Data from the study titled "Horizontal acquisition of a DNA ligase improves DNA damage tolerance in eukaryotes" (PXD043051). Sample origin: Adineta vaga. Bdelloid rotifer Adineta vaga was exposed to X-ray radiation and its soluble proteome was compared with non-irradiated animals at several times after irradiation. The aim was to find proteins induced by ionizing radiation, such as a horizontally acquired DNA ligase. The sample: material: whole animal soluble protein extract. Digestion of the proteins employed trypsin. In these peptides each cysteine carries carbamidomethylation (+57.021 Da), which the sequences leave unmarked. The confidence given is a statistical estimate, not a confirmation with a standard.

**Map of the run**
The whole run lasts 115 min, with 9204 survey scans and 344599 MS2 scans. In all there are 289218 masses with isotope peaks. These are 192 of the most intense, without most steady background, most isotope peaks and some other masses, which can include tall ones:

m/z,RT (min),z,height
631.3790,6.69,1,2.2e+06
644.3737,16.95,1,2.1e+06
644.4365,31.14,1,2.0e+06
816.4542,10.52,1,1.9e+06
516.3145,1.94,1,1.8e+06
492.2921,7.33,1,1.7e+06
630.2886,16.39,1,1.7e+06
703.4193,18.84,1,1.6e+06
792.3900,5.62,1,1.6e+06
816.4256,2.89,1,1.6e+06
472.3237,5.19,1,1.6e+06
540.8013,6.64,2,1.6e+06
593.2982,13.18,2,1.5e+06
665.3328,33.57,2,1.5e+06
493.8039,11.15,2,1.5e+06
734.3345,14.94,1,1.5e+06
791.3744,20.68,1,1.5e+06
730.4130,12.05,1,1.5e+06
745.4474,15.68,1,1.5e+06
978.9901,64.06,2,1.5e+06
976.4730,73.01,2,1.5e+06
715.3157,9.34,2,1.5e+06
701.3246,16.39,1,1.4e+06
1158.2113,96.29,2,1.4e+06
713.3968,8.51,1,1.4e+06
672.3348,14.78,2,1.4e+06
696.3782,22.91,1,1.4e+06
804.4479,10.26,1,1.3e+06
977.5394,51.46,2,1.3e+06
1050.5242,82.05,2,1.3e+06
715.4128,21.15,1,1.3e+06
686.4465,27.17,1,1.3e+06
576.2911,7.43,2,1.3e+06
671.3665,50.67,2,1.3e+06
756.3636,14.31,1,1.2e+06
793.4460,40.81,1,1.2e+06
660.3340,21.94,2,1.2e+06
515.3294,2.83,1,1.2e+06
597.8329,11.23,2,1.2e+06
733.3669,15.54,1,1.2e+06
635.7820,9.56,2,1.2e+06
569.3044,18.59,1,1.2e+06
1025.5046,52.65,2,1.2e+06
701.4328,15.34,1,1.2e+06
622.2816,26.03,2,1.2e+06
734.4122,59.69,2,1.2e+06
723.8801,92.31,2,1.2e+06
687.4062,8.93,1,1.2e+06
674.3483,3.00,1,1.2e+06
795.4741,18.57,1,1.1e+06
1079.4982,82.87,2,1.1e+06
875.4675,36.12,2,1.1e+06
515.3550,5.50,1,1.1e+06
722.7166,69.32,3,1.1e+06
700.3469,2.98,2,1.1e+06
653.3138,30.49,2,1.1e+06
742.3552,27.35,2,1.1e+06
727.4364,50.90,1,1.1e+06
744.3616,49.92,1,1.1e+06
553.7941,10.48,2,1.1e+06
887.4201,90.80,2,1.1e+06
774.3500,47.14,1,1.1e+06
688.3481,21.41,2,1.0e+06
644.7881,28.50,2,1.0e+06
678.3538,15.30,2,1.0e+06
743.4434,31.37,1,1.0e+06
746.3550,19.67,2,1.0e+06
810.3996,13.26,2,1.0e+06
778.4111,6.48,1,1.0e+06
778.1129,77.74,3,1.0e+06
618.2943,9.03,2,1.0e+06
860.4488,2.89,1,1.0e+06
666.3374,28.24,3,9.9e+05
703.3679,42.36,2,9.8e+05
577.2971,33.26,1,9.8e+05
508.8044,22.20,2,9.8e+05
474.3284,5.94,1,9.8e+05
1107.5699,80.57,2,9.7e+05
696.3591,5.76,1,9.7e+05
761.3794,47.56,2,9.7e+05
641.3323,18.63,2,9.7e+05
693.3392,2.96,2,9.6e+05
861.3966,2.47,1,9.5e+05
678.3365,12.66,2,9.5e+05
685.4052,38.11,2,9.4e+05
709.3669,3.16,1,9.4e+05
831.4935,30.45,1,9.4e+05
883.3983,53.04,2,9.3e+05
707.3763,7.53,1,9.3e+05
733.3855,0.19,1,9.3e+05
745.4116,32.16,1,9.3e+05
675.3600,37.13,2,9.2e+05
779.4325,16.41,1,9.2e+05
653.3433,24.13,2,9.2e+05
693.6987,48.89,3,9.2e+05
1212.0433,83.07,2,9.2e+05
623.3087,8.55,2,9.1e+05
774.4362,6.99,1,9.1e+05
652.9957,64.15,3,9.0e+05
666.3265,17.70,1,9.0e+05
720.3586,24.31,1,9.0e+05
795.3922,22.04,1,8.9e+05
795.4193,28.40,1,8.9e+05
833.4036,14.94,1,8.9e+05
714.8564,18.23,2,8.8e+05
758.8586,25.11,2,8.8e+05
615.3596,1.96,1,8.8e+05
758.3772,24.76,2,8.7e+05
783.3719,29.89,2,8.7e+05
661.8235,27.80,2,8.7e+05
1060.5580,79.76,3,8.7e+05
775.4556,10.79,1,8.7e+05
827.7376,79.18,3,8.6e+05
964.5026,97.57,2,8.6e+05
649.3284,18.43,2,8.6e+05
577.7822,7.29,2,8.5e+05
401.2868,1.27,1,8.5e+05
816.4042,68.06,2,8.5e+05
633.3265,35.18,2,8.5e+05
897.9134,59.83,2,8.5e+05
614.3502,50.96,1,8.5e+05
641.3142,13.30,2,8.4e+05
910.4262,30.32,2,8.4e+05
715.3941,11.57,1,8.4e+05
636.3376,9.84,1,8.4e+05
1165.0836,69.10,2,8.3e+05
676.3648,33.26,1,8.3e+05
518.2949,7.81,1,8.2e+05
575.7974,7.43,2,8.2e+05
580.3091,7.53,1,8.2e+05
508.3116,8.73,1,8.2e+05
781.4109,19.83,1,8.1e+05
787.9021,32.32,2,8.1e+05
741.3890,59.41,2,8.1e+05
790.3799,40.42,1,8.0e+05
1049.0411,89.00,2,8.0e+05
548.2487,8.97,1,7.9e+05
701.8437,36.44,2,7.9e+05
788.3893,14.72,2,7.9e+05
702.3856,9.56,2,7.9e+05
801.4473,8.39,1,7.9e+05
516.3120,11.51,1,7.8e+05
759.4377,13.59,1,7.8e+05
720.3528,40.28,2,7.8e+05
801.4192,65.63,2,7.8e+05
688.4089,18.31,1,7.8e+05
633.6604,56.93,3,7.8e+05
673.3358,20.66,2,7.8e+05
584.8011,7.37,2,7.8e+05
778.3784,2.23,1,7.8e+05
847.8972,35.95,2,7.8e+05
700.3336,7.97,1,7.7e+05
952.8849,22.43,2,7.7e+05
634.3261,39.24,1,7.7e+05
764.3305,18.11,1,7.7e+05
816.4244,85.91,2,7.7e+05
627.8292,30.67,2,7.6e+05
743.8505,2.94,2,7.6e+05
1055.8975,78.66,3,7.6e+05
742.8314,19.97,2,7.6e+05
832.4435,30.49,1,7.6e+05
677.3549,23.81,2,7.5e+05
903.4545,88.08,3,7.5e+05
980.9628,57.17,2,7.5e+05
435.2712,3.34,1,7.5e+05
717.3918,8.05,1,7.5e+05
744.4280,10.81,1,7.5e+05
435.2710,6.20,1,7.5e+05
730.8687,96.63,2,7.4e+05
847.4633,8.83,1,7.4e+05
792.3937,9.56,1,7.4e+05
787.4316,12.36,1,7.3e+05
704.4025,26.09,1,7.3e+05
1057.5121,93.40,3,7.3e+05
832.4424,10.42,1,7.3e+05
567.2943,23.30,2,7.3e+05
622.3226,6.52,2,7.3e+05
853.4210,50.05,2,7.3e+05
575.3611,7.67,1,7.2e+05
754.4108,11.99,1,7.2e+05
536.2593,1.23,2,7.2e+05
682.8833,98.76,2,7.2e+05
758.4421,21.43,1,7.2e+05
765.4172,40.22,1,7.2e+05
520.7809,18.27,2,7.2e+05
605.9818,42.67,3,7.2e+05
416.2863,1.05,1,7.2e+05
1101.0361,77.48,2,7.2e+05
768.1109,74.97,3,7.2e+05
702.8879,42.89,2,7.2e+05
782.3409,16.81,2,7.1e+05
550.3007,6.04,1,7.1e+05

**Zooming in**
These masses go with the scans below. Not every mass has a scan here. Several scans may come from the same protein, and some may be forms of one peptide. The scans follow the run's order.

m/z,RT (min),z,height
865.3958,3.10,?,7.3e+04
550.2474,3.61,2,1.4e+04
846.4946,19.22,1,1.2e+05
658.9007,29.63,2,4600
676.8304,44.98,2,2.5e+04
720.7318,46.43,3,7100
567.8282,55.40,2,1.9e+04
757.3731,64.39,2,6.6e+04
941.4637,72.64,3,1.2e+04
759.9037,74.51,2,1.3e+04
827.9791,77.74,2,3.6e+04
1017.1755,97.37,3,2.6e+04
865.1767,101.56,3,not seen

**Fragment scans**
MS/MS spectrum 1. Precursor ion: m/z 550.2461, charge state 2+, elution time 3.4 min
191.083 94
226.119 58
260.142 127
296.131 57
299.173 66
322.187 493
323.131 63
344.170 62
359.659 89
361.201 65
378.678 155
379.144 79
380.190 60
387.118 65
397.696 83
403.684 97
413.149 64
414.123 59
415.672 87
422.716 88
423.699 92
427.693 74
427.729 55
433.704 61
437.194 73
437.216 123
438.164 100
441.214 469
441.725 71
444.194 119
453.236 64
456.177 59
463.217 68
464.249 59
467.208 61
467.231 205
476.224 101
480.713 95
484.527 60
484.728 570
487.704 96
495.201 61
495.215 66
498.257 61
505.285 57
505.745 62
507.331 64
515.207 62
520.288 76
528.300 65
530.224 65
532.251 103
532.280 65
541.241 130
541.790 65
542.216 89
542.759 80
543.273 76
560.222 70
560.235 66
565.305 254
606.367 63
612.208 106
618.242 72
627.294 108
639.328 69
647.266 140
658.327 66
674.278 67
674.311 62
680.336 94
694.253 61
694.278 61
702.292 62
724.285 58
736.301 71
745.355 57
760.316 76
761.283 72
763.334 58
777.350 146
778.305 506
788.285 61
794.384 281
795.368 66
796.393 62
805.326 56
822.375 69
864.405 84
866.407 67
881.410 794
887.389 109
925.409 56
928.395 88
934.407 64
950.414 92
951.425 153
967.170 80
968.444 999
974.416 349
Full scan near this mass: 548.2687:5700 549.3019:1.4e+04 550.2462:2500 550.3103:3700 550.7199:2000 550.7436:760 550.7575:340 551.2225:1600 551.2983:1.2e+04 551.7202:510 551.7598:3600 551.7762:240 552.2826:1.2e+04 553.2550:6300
Match: MSSNDKDFR
Probability correct: 99%
Other contenders: n/a
Protein: TATA-binding protein interacting (TIP20) domain-containing protein (BJG266_LOCUS14315, A0A814JMV6, Adineta steineri)
Fragment ions: 968.444 y8 | 881.410 y7 | 484.728 y8^2+ | 778.305 b7 | 322.187 y2 | 441.214 y7^2+ | 794.384 y6 | 565.305 y4 | 951.425 y8-17 | 777.350 y6-17 | 541.241 prec-18^2+ | 437.216 y3 | 191.083 a2 | 680.336 y5 | 397.696 y6^2+ | 761.283 b7-17 | 323.131 b6-18^2+

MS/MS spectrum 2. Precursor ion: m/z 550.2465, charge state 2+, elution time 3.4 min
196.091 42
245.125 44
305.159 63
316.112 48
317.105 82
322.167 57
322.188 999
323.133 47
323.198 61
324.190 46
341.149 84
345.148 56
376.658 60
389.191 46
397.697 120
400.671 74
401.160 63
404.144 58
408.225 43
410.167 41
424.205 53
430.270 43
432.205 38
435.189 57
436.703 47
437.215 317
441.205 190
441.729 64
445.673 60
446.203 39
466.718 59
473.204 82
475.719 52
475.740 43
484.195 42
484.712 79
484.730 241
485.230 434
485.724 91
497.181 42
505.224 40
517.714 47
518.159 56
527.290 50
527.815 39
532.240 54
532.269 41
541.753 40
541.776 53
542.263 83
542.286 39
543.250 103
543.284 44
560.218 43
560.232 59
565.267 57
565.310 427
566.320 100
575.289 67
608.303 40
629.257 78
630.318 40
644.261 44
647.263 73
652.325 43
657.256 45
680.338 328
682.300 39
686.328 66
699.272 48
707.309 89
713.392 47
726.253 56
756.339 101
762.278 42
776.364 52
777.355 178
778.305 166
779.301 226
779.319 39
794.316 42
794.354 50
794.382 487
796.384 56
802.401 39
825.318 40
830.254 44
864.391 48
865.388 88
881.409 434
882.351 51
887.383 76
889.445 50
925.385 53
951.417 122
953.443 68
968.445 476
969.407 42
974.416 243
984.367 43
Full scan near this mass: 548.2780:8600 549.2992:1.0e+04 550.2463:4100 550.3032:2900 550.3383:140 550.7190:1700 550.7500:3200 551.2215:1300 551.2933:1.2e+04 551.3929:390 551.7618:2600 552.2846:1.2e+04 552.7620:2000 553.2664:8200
The same precursor as scan 1 and at about the same time. The peaks in common include scan 1's y4, y5, y6, y6^2+, y7, y7^2+, y8 and y8^2+.
Match: MSSNDKDFR
Probability correct: 99%
Other contenders: n/a
Protein: TATA-binding protein interacting (TIP20) domain-containing protein (BJG266_LOCUS14315, A0A814JMV6, Adineta steineri)
Fragment ions: 322.188 y2 | 794.382 y6 | 968.445 y8 | 881.409 y7 | 565.310 y4 | 680.338 y5 | 437.215 y3 | 484.730 y8^2+ | 441.205 y7^2+ | 777.355 y6-17 | 778.305 b7 | 951.417 y8-17 | 397.697 y6^2+ | 473.204 int(NDKD) | 305.159 y2-17 | 404.144 int(SSND) | 518.159 b5-17 | 475.719 y8-18^2+ | 776.364 y6-18 | 864.391 y7-17 | 323.133 b6-18^2+ | 432.205 y7-18^2+

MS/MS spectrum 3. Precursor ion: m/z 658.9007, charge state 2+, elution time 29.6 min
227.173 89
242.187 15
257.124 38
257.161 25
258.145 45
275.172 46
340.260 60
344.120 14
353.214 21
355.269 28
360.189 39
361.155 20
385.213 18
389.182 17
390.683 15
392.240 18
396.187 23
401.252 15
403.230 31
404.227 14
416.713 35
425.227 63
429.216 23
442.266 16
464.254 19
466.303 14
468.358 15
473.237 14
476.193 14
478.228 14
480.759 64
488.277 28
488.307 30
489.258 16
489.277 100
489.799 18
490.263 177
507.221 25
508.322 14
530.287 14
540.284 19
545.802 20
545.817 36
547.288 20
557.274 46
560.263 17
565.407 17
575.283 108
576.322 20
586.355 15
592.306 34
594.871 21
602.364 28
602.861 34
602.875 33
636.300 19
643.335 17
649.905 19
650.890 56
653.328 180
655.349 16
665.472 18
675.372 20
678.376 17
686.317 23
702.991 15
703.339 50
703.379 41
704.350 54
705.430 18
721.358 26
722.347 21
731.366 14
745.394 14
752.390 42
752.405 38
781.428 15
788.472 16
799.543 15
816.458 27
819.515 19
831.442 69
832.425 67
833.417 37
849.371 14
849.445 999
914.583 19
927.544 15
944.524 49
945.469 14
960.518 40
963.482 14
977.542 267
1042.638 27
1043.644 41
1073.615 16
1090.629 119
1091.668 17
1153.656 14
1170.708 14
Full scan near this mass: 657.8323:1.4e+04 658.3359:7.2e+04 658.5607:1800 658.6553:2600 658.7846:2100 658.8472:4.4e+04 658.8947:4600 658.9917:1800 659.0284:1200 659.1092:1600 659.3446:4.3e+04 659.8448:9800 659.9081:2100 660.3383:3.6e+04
Match: LLIKPVYSQQK
Probability correct: 99%
Other contenders: n/a
Protein: a variant or close relative of TATA-binding protein interacting (TIP20) domain-containing protein (BJG266_LOCUS14315, A0A814JMV6, Adineta steineri)
Fragment ions: 849.445 y7 | 977.542 y8 | 653.328 y5 | 490.263 y4 | 1090.629 y9 | 575.283 int(PVYSQ) | 489.277 y8^2+ | 227.173 b2 | 831.442 y7-18 | 832.425 y7-17 | 480.759 y8-17^2+ | 425.227 y7^2+ | 340.260 b3 | 703.339 int(PVYSQQ) | 275.172 y2 | 258.145 y2-17 | 752.390 y6 | 960.518 y8-17 | 257.124 int(QQ) | 545.817 y9^2+ | 416.713 y7-17^2+ | 602.861 y10^2+ isotope | 403.230 y3 | 602.364 y10^2+ | 355.269 int(LIK) | 1042.638 b9 | 507.221 int(YSQQ) | 257.161 y2-18 | 636.300 y5-17 | 914.583 b8 | 649.905 prec-18^2+ | 565.407 b5 | 1073.615 y9-17 | 468.358 b4 | 242.187 int(IK) | 473.237 y4-17 | 1153.656 b10-17 | 478.228 int(VYSQ) | 1170.708 b10

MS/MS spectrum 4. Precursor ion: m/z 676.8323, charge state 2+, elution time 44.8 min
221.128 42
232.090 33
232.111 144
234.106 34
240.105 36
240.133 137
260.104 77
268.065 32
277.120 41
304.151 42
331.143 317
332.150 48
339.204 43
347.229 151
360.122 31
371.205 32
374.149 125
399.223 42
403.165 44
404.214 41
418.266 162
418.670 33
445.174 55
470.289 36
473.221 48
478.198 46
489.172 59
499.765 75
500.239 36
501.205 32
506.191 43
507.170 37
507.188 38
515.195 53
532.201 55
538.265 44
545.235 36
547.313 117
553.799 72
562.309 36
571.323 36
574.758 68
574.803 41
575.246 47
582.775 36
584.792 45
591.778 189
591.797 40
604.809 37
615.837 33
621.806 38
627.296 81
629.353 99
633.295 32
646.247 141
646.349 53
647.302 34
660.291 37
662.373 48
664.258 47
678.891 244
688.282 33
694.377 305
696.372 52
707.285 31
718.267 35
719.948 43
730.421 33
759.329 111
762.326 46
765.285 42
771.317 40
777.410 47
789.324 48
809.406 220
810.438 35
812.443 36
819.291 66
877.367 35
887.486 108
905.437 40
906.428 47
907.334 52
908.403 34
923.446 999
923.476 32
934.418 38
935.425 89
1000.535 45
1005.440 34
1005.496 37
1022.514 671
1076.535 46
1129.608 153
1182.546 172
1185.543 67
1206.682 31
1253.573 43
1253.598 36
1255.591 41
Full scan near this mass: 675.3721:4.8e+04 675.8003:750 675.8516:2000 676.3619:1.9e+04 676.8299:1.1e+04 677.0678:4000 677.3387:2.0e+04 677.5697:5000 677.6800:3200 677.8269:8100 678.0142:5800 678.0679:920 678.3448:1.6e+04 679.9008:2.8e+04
Match: VACVNDFEASIK
Probability correct: 99%
Other contenders: n/a
Protein: a variant or close relative of TATA-binding protein interacting (TIP20) domain-containing protein (BJG266_LOCUS14315, A0A814JMV6, Adineta steineri)
Fragment ions: 923.446 y8 | 1022.514 y9 | 331.143 b3 | 694.377 y6 | 809.406 y7 | 591.778 y10^2+ | 1182.546 y10 | 418.266 y4 | 347.229 y3 | 374.149 int(CVN) | 547.313 y5 | 627.296 y11^2+ | 789.324 b7-17 | 906.428 y8-17 | 1253.573 y11 | 506.191 int(NDFE) | 277.120 int(FE) | 905.437 y8-18 | 1005.496 y9-17 | 582.775 y10-18^2+

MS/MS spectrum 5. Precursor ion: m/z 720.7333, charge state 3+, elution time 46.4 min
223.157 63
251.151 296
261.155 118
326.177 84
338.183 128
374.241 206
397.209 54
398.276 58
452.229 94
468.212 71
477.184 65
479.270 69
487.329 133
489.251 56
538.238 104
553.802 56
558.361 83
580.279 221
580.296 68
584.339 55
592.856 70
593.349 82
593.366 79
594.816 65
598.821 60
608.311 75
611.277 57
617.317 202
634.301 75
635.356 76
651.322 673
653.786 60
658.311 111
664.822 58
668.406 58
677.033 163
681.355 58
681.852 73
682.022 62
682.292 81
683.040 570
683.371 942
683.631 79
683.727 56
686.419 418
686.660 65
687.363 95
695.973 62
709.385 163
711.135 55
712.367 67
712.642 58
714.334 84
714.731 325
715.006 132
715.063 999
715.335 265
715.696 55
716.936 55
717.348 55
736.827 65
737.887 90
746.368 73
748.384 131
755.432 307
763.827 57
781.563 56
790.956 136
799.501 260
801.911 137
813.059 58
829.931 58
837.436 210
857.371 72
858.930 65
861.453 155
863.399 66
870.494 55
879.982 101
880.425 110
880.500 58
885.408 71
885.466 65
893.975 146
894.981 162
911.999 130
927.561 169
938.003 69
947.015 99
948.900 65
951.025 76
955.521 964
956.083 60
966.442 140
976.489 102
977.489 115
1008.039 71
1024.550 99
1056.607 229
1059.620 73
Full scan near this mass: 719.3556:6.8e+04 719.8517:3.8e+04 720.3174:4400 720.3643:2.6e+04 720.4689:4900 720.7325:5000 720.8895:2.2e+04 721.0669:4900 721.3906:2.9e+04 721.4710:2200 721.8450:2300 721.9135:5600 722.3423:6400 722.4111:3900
Match: IANSQALIDREQIQAILNK, carrying a sodium ion in place of a proton (+21.982 Da) at an undetermined site
Probability correct: 40%
Other contenders: n/a
Protein: a variant or close relative of TATA-binding protein interacting (TIP20) domain-containing protein (BJG266_LOCUS14315, A0A814JMV6, Adineta steineri), if the peptide is right
Fragment ions: 715.063 prec-17^3+ | 683.371 y18^3+ isotope | 683.040 y18^3+ | 686.419 y6 | 714.731 prec-18^3+ | 799.501 y7 | 1056.607 y9 | 837.436 b15^2+ | 374.241 y3 | 617.317 b11^2+ | 927.561 y8 | 893.975 b16^2+ | 801.911 b14^2+ | 487.329 y4 | 261.155 y2 | 737.887 b13^2+ | 558.361 y5 | 608.311 b11-18^2+ | 681.852 b12^2+ isotope | 885.466 b16-17^2+ | 681.355 b12^2+

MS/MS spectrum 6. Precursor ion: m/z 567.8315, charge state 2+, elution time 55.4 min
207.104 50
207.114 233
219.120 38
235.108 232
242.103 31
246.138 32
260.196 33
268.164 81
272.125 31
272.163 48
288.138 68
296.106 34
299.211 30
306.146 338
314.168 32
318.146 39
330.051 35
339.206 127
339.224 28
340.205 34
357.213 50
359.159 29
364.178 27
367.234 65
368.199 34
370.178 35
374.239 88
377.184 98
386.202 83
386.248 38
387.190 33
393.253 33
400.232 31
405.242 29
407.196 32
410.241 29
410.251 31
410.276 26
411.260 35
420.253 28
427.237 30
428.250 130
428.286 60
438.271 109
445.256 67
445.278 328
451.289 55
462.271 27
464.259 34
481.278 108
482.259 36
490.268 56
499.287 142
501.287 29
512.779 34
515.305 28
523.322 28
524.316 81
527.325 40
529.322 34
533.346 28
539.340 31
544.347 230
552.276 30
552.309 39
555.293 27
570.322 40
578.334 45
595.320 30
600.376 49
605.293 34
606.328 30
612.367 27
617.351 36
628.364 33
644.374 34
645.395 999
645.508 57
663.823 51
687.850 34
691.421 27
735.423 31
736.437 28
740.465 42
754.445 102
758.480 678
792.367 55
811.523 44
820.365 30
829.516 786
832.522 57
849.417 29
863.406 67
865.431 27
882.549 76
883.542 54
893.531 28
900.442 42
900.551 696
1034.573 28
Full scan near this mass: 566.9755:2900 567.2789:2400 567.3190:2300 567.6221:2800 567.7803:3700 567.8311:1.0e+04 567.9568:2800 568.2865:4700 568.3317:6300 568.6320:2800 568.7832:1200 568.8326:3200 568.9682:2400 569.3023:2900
Match: SFAALTVANLK
Probability correct: 99%
Other contenders: n/a
Protein: a variant or close relative of TATA-binding protein interacting (TIP20) domain-containing protein (BJG266_LOCUS14315, A0A814JMV6, Adineta steineri)
Fragment ions: 645.395 y6 | 829.516 y8 | 900.551 y9 | 758.480 y7 | 306.146 b3 | 445.278 y4 | 207.114 a2 | 235.108 b2 | 544.347 y5 | 428.250 y4-17 | 377.184 b4 | 374.239 y3 | 386.202 int(TVAN) | 524.316 y10^2+ | 882.549 y9-18 | 288.138 b3-18 | 490.268 b5 | 357.213 y3-17 | 272.163 int(TVA) | 740.465 y7-18 | 527.325 y5-17 | 260.196 y2 | 628.364 y6-17 | 515.305 y10-18^2+ | 462.271 a5

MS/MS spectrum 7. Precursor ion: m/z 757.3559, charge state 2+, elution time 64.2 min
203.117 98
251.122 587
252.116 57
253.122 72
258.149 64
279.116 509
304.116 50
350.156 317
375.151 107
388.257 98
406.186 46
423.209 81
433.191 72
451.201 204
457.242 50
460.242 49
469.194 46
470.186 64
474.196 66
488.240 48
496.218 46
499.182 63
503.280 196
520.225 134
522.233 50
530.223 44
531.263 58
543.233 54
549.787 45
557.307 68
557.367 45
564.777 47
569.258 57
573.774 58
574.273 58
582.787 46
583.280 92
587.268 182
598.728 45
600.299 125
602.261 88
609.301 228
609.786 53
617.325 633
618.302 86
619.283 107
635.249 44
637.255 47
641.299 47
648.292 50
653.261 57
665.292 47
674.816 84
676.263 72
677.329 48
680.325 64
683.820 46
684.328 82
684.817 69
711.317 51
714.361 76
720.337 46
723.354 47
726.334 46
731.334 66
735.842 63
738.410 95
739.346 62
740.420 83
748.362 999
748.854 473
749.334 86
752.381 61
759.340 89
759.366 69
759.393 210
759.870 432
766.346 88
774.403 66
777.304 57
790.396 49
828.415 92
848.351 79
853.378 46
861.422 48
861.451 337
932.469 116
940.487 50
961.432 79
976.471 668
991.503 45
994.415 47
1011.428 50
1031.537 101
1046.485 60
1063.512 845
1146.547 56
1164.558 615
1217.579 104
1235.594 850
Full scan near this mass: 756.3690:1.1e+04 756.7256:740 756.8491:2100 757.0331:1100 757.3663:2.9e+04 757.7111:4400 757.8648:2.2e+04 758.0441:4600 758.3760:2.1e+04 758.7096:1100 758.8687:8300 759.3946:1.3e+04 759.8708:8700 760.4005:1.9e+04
Match: FMATSDLMNDLQK
Probability correct: 99%
Other contenders: n/a
Protein: TATA-binding protein interacting (TIP20) domain-containing protein (BJG266_LOCUS14315, A0A814JMV6, Adineta steineri)
Fragment ions: 748.362 y6 | 1235.594 y11 | 1063.512 y9 | 976.471 y8 | 617.325 y5 | 1164.558 y10 | 251.122 a2 | 279.116 b2 | 861.451 y7 | 350.156 b3 | 609.301 y11-18^2+ | 451.201 b4 | 503.280 y4 | 520.225 b5-18 | 600.299 y5-17 | 375.151 int(ATSD) | 1217.579 y11-18 | 388.257 y3 | 766.346 b7 | 618.302 y11^2+ | 674.816 y12-18^2+ | 423.209 a4 | 433.191 b4-18 | 731.334 y6-17 | 258.149 y2-17 | 1046.485 y9-17 | 573.774 y10-18^2+ | 574.273 y10-17^2+ | 653.261 b6 | 1146.547 y10-18 | 609.786 y11-17^2+ | 304.116 int(TSD) | 1011.428 b9 | 683.820 y12^2+ | 582.787 y10^2+ | 635.249 b6-18

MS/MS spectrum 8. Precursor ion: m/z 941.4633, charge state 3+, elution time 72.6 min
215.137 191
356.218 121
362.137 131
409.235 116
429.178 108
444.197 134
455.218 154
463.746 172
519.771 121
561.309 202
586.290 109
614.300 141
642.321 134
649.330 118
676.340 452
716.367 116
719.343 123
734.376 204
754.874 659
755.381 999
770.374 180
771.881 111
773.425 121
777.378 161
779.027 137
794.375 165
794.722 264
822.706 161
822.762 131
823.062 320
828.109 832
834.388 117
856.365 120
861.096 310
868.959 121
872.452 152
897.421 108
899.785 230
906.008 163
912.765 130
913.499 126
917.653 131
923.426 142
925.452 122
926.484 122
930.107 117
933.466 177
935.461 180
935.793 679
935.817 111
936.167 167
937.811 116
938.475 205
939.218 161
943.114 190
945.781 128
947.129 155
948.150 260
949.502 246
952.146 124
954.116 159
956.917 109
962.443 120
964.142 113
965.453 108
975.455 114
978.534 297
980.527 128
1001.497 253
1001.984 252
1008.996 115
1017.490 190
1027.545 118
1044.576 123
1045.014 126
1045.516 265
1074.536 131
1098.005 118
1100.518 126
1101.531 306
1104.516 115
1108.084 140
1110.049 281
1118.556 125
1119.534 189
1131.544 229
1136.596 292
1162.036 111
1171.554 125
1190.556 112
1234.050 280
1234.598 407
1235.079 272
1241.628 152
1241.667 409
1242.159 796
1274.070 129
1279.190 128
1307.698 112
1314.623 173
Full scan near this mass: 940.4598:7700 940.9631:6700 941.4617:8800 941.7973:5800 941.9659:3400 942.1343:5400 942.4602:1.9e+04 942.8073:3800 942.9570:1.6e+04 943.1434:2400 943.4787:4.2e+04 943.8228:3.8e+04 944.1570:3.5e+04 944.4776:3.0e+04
Match: EIISYQNHESLPQLDEHIDSIWR
Probability correct: 90%
Other contenders: n/a
Protein: a variant or close relative of TATA-binding protein interacting (TIP20) domain-containing protein (BJG266_LOCUS14315, A0A814JMV6, Adineta steineri)
Fragment ions: 755.381 y12^2+ isotope | 935.793 prec-17^3+ | 754.874 y12^2+ | 676.340 y5 | 823.062 y20^3+ | 1045.516 y17^2+ isotope | 1131.544 b19^2+ | 734.376 b6 | 561.309 y4 | 215.137 a2 | 1017.490 b17^2+ | 770.374 b13^2+ | 935.461 prec-18^3+ | 1314.623 b11 | 463.746 y7^2+ | 642.321 y10^2+ | 1045.014 y17^2+ | 1100.518 y18-17^2+ | 926.484 y7 | 356.218 b3 | 716.367 b6-18 | 1190.556 y19^2+

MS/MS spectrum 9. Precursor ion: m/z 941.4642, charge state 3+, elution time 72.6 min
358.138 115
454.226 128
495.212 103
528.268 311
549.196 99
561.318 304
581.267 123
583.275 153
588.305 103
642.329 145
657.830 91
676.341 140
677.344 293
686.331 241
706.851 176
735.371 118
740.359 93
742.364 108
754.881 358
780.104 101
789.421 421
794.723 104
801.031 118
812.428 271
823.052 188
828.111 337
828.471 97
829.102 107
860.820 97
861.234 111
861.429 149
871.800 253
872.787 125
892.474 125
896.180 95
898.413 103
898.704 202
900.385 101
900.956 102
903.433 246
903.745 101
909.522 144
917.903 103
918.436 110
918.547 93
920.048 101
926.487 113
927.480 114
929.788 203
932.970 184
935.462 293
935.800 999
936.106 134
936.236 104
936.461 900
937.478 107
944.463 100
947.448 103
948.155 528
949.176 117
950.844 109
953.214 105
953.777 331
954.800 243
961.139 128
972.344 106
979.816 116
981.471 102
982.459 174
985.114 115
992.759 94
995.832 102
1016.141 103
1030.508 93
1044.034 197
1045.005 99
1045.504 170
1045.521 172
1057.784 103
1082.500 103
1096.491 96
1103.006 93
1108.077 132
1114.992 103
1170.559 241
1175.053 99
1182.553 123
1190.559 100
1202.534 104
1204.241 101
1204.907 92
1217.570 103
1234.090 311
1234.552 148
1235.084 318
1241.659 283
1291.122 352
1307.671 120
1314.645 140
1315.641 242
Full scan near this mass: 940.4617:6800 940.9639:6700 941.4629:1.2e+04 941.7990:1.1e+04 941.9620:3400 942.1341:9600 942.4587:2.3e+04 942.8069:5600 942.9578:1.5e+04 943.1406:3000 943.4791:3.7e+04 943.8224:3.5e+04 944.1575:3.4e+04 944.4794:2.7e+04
Same precursor as scan 8 and at about the same time. Shared peaks include that scan's b11, y4, y5, y7, y10^2+, y12^2+, y17^2+ and y19^2+.
Match: EIISYQNHESLPQLDEHIDSIWR
Probability correct: 99%
Other contenders: n/a
Protein: a variant or close relative of TATA-binding protein interacting (TIP20) domain-containing protein (BJG266_LOCUS14315, A0A814JMV6, Adineta steineri)
Fragment ions: 935.800 prec-17^3+ | 789.421 y6 | 754.881 y12^2+ | 528.268 y8^2+ | 1234.090 y20^2+ | 561.318 y4 | 935.462 prec-18^3+ | 1315.641 b22-18^2+ | 1170.559 y9 | 1045.504 y17^2+ isotope | 583.275 int(PQLDE) | 642.329 y10^2+ | 676.341 y5 | 1314.645 b11 | 926.487 y7 | 588.305 b5-18 | 1190.559 y19^2+ | 1045.005 y17^2+ | 1175.053 b20^2+ | 1096.491 b9-18 | 657.830 b11^2+

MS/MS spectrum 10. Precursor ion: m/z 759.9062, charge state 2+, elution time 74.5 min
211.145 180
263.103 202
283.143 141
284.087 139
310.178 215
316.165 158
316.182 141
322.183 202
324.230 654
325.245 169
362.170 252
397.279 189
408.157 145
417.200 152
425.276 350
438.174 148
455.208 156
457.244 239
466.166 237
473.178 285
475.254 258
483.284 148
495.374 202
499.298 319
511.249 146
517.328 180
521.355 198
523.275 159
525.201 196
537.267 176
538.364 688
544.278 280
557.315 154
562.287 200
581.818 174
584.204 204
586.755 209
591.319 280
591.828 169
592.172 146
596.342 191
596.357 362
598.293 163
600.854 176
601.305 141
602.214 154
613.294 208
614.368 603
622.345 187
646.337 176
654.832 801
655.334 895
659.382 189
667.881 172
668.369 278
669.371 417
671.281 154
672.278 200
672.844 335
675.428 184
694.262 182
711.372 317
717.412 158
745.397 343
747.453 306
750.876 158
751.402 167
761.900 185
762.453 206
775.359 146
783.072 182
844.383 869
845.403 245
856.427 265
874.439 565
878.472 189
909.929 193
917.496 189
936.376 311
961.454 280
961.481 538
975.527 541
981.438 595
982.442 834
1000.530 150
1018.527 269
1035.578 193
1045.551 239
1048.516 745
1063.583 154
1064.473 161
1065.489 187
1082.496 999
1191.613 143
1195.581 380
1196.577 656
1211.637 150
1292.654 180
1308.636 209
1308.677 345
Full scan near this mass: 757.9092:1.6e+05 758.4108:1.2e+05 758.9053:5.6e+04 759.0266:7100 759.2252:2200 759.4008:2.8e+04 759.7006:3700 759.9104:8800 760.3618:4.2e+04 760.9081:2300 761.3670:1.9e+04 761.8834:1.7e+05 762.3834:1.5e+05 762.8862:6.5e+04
Match: PLIITHANDSFYK
Probability correct: 99%
Other contenders: n/a
Protein: a variant or close relative of TATA-binding protein interacting (TIP20) domain-containing protein (BJG266_LOCUS14315, A0A814JMV6, Adineta steineri)
Fragment ions: 1082.496 y9 | 655.334 y11^2+ isotope | 844.383 y7 | 654.832 y11^2+ | 538.364 b5 | 324.230 b3 | 981.438 y8 | 975.527 b9 | 1195.581 y10 | 1308.677 y11 | 711.372 y12^2+ | 544.278 y4 | 457.244 y3 | 1045.551 b10-17 | 310.178 y2 | 675.428 b6 | 211.145 b2 | 751.402 prec-17^2+ | 598.293 y10^2+ | 1064.473 y9-18 | 523.275 b10-17^2+ | 438.174 int(HAND) | 1191.613 b11-18

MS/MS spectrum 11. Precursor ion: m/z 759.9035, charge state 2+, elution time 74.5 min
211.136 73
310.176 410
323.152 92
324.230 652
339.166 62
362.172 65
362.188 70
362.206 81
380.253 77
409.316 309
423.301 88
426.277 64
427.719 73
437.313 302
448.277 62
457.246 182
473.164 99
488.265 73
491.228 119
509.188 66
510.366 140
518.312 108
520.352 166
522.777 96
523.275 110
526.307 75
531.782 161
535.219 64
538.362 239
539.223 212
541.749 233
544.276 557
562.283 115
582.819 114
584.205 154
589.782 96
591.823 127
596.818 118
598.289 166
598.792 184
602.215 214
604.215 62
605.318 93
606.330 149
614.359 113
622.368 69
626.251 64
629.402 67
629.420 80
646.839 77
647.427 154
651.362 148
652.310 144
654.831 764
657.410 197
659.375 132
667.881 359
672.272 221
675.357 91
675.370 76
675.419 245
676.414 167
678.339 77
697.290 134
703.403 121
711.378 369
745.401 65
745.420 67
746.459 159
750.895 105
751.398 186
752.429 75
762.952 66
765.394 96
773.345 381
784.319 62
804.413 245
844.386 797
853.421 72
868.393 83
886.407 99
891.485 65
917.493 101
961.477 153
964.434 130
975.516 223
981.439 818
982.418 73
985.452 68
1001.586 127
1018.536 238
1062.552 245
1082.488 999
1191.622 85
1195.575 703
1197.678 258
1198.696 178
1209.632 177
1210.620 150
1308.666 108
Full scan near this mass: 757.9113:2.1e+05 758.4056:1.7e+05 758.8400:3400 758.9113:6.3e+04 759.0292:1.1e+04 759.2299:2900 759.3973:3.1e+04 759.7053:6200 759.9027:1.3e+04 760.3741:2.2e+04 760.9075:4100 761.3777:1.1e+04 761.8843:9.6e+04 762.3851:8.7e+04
The same precursor as scan 10 and at about the same time. The peaks in common include that scan's y7, y8, y9, y10, y10^2+, y11, y11^2+ and y12^2+.
Match: PLIITHANDSFYK
Probability correct: 99%
Other contenders: n/a
Protein: a variant or close relative of TATA-binding protein interacting (TIP20) domain-containing protein (BJG266_LOCUS14315, A0A814JMV6, Adineta steineri)
Fragment ions: 1082.488 y9 | 981.439 y8 | 844.386 y7 | 654.831 y11^2+ | 1195.575 y10 | 324.230 b3 | 544.276 y4 | 310.176 y2 | 773.345 y6 | 711.378 y12^2+ | 409.316 a4 | 437.313 b4 | 675.419 b6 | 1062.552 b10 | 538.362 b5 | 541.749 y9^2+ | 975.516 b9 | 657.410 b6-18 | 751.398 prec-17^2+ | 598.792 y10^2+ isotope | 457.246 y3 | 1209.632 b11 | 520.352 b5-18 | 598.289 y10^2+ | 531.782 b10^2+ | 746.459 b7 | 647.427 a6 | 510.366 a5 | 964.434 y8-17 | 491.228 y8^2+ | 523.275 b10-17^2+ | 1308.666 y11 | 750.895 prec-18^2+ | 522.777 b10-18^2+ | 589.782 y10-17^2+ | 605.318 b11^2+ | 1191.622 b11-18 | 678.339 b12-17^2+ | 488.265 b9^2+

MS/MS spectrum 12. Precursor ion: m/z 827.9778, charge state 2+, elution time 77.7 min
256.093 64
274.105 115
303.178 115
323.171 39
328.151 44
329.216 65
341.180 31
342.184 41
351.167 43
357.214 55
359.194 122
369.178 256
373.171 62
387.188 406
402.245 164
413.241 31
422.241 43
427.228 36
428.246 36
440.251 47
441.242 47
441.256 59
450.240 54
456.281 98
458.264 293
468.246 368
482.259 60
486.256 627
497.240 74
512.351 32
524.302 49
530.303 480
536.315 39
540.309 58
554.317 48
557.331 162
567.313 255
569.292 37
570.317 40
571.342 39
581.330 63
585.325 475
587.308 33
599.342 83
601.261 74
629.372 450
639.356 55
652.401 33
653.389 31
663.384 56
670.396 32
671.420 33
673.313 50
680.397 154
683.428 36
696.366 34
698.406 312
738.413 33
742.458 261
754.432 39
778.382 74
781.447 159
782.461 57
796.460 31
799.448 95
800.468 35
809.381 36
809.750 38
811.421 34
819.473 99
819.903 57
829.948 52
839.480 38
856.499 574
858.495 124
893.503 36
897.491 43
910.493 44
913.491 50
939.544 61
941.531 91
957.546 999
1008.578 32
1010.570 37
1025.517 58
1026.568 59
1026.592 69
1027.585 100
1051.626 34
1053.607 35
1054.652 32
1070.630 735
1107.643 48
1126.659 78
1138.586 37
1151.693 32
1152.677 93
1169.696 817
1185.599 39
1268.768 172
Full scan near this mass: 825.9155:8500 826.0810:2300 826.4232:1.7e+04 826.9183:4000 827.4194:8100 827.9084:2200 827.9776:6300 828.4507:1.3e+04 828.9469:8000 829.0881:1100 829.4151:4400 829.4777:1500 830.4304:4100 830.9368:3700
Match: EGSLVVLTNLVQVQR
Probability correct: 99%
Other contenders: n/a
Protein: a variant or close relative of TATA-binding protein interacting (TIP20) domain-containing protein (BJG266_LOCUS14315, A0A814JMV6, Adineta steineri)
Fragment ions: 957.546 y8 | 1169.696 y10 | 1070.630 y9 | 486.256 b5 | 856.499 y7 | 530.303 y4 | 585.325 b6 | 629.372 y5 | 387.188 b4 | 468.246 b5-18 | 698.406 b7 | 458.264 a5 | 742.458 y6 | 369.178 b4-18 | 567.313 b6-18 | 1268.768 y11 | 402.245 y3 | 557.331 a6 | 781.447 b8-18 | 680.397 b7-18 | 359.194 a4 | 303.178 y2 | 274.105 b3 | 819.473 prec-17^2+ | 799.448 b8 | 1152.677 y10-17 | 1026.592 b10 | 256.093 b3-18 | 939.544 y8-18 | 357.214 int(GSLV) | 913.491 b9 | 1107.643 b11-18 | 839.480 y7-17 | 1053.607 y9-17 | 1151.693 y10-18 | 1008.578 b10-18

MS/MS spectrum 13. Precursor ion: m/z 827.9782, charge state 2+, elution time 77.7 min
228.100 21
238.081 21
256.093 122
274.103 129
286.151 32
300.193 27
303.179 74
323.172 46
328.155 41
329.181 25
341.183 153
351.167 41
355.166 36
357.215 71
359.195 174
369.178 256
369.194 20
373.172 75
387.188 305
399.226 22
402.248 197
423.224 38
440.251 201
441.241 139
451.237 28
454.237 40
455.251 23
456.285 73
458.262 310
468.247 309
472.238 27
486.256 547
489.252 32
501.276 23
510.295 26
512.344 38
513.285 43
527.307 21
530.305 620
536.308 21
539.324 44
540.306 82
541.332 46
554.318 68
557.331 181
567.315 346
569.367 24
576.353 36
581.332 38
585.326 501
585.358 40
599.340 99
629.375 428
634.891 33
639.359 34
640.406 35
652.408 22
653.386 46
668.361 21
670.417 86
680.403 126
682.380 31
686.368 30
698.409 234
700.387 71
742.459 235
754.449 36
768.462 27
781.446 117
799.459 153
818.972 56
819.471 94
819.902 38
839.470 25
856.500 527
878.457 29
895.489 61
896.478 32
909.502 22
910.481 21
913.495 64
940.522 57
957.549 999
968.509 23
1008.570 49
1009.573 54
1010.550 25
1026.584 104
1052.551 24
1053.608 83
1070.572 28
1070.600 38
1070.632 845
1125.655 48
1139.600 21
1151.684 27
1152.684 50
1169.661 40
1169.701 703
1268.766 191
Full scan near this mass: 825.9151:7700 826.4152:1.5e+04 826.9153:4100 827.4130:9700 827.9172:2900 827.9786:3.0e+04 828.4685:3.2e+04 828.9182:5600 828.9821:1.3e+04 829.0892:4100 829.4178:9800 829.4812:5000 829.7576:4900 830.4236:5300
Same precursor as scan 12 and at about the same time. Recurring here: scan 12's y4, y5, y6, y7, y8, y9, y10 and y11.
Match: EGSLVVLTNLVQVQR
Probability correct: 99%
Other contenders: n/a
Protein: a variant or close relative of TATA-binding protein interacting (TIP20) domain-containing protein (BJG266_LOCUS14315, A0A814JMV6, Adineta steineri)
Fragment ions: 957.549 y8 | 1070.632 y9 | 1169.701 y10 | 530.305 y4 | 486.256 b5 | 856.500 y7 | 585.326 b6 | 629.375 y5 | 567.315 b6-18 | 458.262 a5 | 468.247 b5-18 | 387.188 b4 | 369.178 b4-18 | 742.459 y6 | 698.409 b7 | 402.248 y3 | 1268.766 y11 | 557.331 a6 | 359.195 a4 | 799.459 b8 | 274.103 b3 | 680.403 b7-18 | 256.093 b3-18 | 781.446 b8-18 | 1026.584 b10 | 819.471 prec-17^2+ | 670.417 a7 | 1053.608 y9-17 | 303.179 y2 | 357.215 int(GSLV) | 913.495 b9 | 895.489 b9-18 | 940.522 y8-17 | 818.972 prec-18^2+ | 1009.573 b10-18 isotope | 1152.684 y10-17 | 1008.570 b10-18 | 1125.655 b11 | 585.358 y10^2+ | 576.353 y10-18^2+ | 754.449 y14-18^2+ | 634.891 y11^2+ | 896.478 b9-17 | 286.151 y2-17 | 1151.684 y10-18 | 300.193 int(SLV) | 839.470 y7-17 | 329.181 int(LTN) | 527.307 y9-17^2+

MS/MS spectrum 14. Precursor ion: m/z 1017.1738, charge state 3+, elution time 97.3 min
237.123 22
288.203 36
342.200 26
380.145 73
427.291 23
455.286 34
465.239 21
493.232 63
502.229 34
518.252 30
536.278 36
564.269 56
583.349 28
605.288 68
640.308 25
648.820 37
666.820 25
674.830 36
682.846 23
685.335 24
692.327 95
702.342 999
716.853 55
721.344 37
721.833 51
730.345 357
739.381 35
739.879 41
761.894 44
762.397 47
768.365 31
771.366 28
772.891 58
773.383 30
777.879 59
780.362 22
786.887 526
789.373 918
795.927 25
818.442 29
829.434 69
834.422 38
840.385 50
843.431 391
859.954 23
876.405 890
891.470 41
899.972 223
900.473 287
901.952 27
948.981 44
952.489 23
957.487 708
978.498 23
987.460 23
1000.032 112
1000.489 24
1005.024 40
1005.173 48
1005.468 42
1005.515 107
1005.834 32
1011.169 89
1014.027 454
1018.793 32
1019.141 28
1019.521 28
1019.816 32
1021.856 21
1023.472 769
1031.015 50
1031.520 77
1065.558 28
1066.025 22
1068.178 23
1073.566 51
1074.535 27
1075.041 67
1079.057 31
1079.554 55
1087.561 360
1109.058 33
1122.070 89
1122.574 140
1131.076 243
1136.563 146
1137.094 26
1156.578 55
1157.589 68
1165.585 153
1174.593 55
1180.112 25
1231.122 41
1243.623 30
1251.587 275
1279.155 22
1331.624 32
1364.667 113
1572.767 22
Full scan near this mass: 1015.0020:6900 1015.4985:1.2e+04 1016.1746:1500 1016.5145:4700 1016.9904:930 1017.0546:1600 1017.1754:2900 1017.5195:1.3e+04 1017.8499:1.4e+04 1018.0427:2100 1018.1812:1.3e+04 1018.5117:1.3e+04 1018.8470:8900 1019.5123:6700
Match: unassigned

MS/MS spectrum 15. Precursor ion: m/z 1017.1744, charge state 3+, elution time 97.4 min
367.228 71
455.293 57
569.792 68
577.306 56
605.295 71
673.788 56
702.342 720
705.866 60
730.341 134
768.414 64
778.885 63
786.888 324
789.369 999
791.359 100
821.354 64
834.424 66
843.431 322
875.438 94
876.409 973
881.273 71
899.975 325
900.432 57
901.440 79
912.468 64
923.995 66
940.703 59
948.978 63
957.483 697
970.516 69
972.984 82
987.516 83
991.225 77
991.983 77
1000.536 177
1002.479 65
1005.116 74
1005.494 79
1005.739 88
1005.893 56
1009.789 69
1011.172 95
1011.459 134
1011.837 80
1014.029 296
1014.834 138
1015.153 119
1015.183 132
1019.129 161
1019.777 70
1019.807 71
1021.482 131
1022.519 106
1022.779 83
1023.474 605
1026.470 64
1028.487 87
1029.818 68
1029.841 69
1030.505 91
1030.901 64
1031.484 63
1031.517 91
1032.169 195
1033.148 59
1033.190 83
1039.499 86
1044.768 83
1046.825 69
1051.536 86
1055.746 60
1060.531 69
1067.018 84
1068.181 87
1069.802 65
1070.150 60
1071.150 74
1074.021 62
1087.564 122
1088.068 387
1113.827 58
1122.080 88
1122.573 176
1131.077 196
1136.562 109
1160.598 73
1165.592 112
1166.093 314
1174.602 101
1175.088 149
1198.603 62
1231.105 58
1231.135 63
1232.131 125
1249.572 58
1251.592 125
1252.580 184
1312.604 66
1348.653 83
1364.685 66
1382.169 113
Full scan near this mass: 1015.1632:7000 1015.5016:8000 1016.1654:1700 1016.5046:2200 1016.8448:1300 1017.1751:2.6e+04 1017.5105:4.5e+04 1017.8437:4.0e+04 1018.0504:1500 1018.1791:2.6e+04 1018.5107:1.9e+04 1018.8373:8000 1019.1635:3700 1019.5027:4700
Match: unassigned

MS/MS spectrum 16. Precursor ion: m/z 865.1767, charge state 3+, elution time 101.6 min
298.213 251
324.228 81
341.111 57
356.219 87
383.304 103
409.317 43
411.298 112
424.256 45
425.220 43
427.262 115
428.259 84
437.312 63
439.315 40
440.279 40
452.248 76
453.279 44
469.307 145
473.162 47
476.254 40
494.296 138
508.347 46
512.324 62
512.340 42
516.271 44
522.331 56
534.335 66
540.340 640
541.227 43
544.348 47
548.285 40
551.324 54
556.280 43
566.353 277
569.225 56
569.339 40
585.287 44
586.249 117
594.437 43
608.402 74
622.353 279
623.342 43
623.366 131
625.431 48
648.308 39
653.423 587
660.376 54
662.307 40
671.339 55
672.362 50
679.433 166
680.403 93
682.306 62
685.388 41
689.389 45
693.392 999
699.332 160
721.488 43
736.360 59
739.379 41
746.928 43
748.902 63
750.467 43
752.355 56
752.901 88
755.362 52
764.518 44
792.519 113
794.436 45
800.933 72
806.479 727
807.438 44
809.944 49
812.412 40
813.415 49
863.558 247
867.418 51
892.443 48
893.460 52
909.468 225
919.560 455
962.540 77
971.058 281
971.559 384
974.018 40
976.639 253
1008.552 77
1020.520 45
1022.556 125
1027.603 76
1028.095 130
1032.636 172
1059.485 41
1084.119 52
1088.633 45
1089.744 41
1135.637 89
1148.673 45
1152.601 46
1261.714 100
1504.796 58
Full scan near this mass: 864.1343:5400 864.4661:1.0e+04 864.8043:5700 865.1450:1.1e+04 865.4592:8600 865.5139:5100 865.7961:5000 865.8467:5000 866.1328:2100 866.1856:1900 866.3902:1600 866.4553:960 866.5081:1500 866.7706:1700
Match: AILVE[+14.0157]LPLLINENDLLLAQYALK
Probability correct: 80%
Other contenders: n/a
Protein: a variant or close relative of TATA-binding protein interacting (TIP20) domain-containing protein (BJG266_LOCUS14315, A0A814JMV6, Adineta steineri), if the peptide is right
Fragment ions: 693.392 y6 | 806.479 y7 | 540.340 b5 | 653.423 b6 | 919.560 y8 | 971.559 y17^2+ isotope | 971.058 y17^2+ | 622.353 y5 | 976.639 b9 | 298.213 b3 | 863.558 b8 | 1032.636 y9 | 494.296 y4 | 1028.095 y18^2+ isotope | 411.298 int(LLLA) | 1261.714 y11 | 752.901 y13^2+ | 356.219 int(LVE[+14.0157]) | 324.228 int(LPL) | 962.540 y17-17^2+ | 1027.603 y18^2+ | 800.933 y14-17^2+ | 437.312 int(LPLL) | 1504.796 y13 | 522.331 b5-18 | 625.431 a6 | 473.162 int(NEND) | 1148.673 y20^2+ | 750.467 b7 | 512.340 a5 | 1089.744 b10

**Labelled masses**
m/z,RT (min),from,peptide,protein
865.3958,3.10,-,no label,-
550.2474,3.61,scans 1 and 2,MSSNDKDFR,TATA-binding protein interacting (TIP20) domain-containing protein (A0A814JMV6)
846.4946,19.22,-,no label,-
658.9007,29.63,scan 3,LLIKPVYSQQK,a variant or close relative of TATA-binding protein interacting (TIP20) domain-containing protein (A0A814JMV6)
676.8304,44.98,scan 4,VACVNDFEASIK,a variant or close relative of TATA-binding protein interacting (TIP20) domain-containing protein (A0A814JMV6)
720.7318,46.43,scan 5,IANSQALIDREQIQAILNK + a sodium ion in place of a proton (+21.982 Da) (site open) (only a guess),"a variant or close relative of TATA-binding protein interacting (TIP20) domain-containing protein (A0A814JMV6), if the peptide is right"
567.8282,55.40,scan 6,SFAALTVANLK,a variant or close relative of TATA-binding protein interacting (TIP20) domain-containing protein (A0A814JMV6)
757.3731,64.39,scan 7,FMATSDLMNDLQK,TATA-binding protein interacting (TIP20) domain-containing protein (A0A814JMV6)
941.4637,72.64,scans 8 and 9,EIISYQNHESLPQLDEHIDSIWR,a variant or close relative of TATA-binding protein interacting (TIP20) domain-containing protein (A0A814JMV6)
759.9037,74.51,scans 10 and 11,PLIITHANDSFYK,a variant or close relative of TATA-binding protein interacting (TIP20) domain-containing protein (A0A814JMV6)
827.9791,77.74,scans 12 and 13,EGSLVVLTNLVQVQR,a variant or close relative of TATA-binding protein interacting (TIP20) domain-containing protein (A0A814JMV6)
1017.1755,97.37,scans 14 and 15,no label,-
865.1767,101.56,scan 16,AILVE[+14.0157]LPLLINENDLLLAQYALK (uncertain),"a variant or close relative of TATA-binding protein interacting (TIP20) domain-containing protein (A0A814JMV6), if the peptide is right"

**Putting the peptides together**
- Scans 1, 2, 3, 4, 6, 7, 8, 9, 10, 11, 12 and 13: 8 peptides of TATA-binding protein interacting (TIP20) domain-containing protein (BJG266_LOCUS14315, A0A814JMV6, Adineta steineri) or of its close relatives. Scans 5 and 16 may belong here too.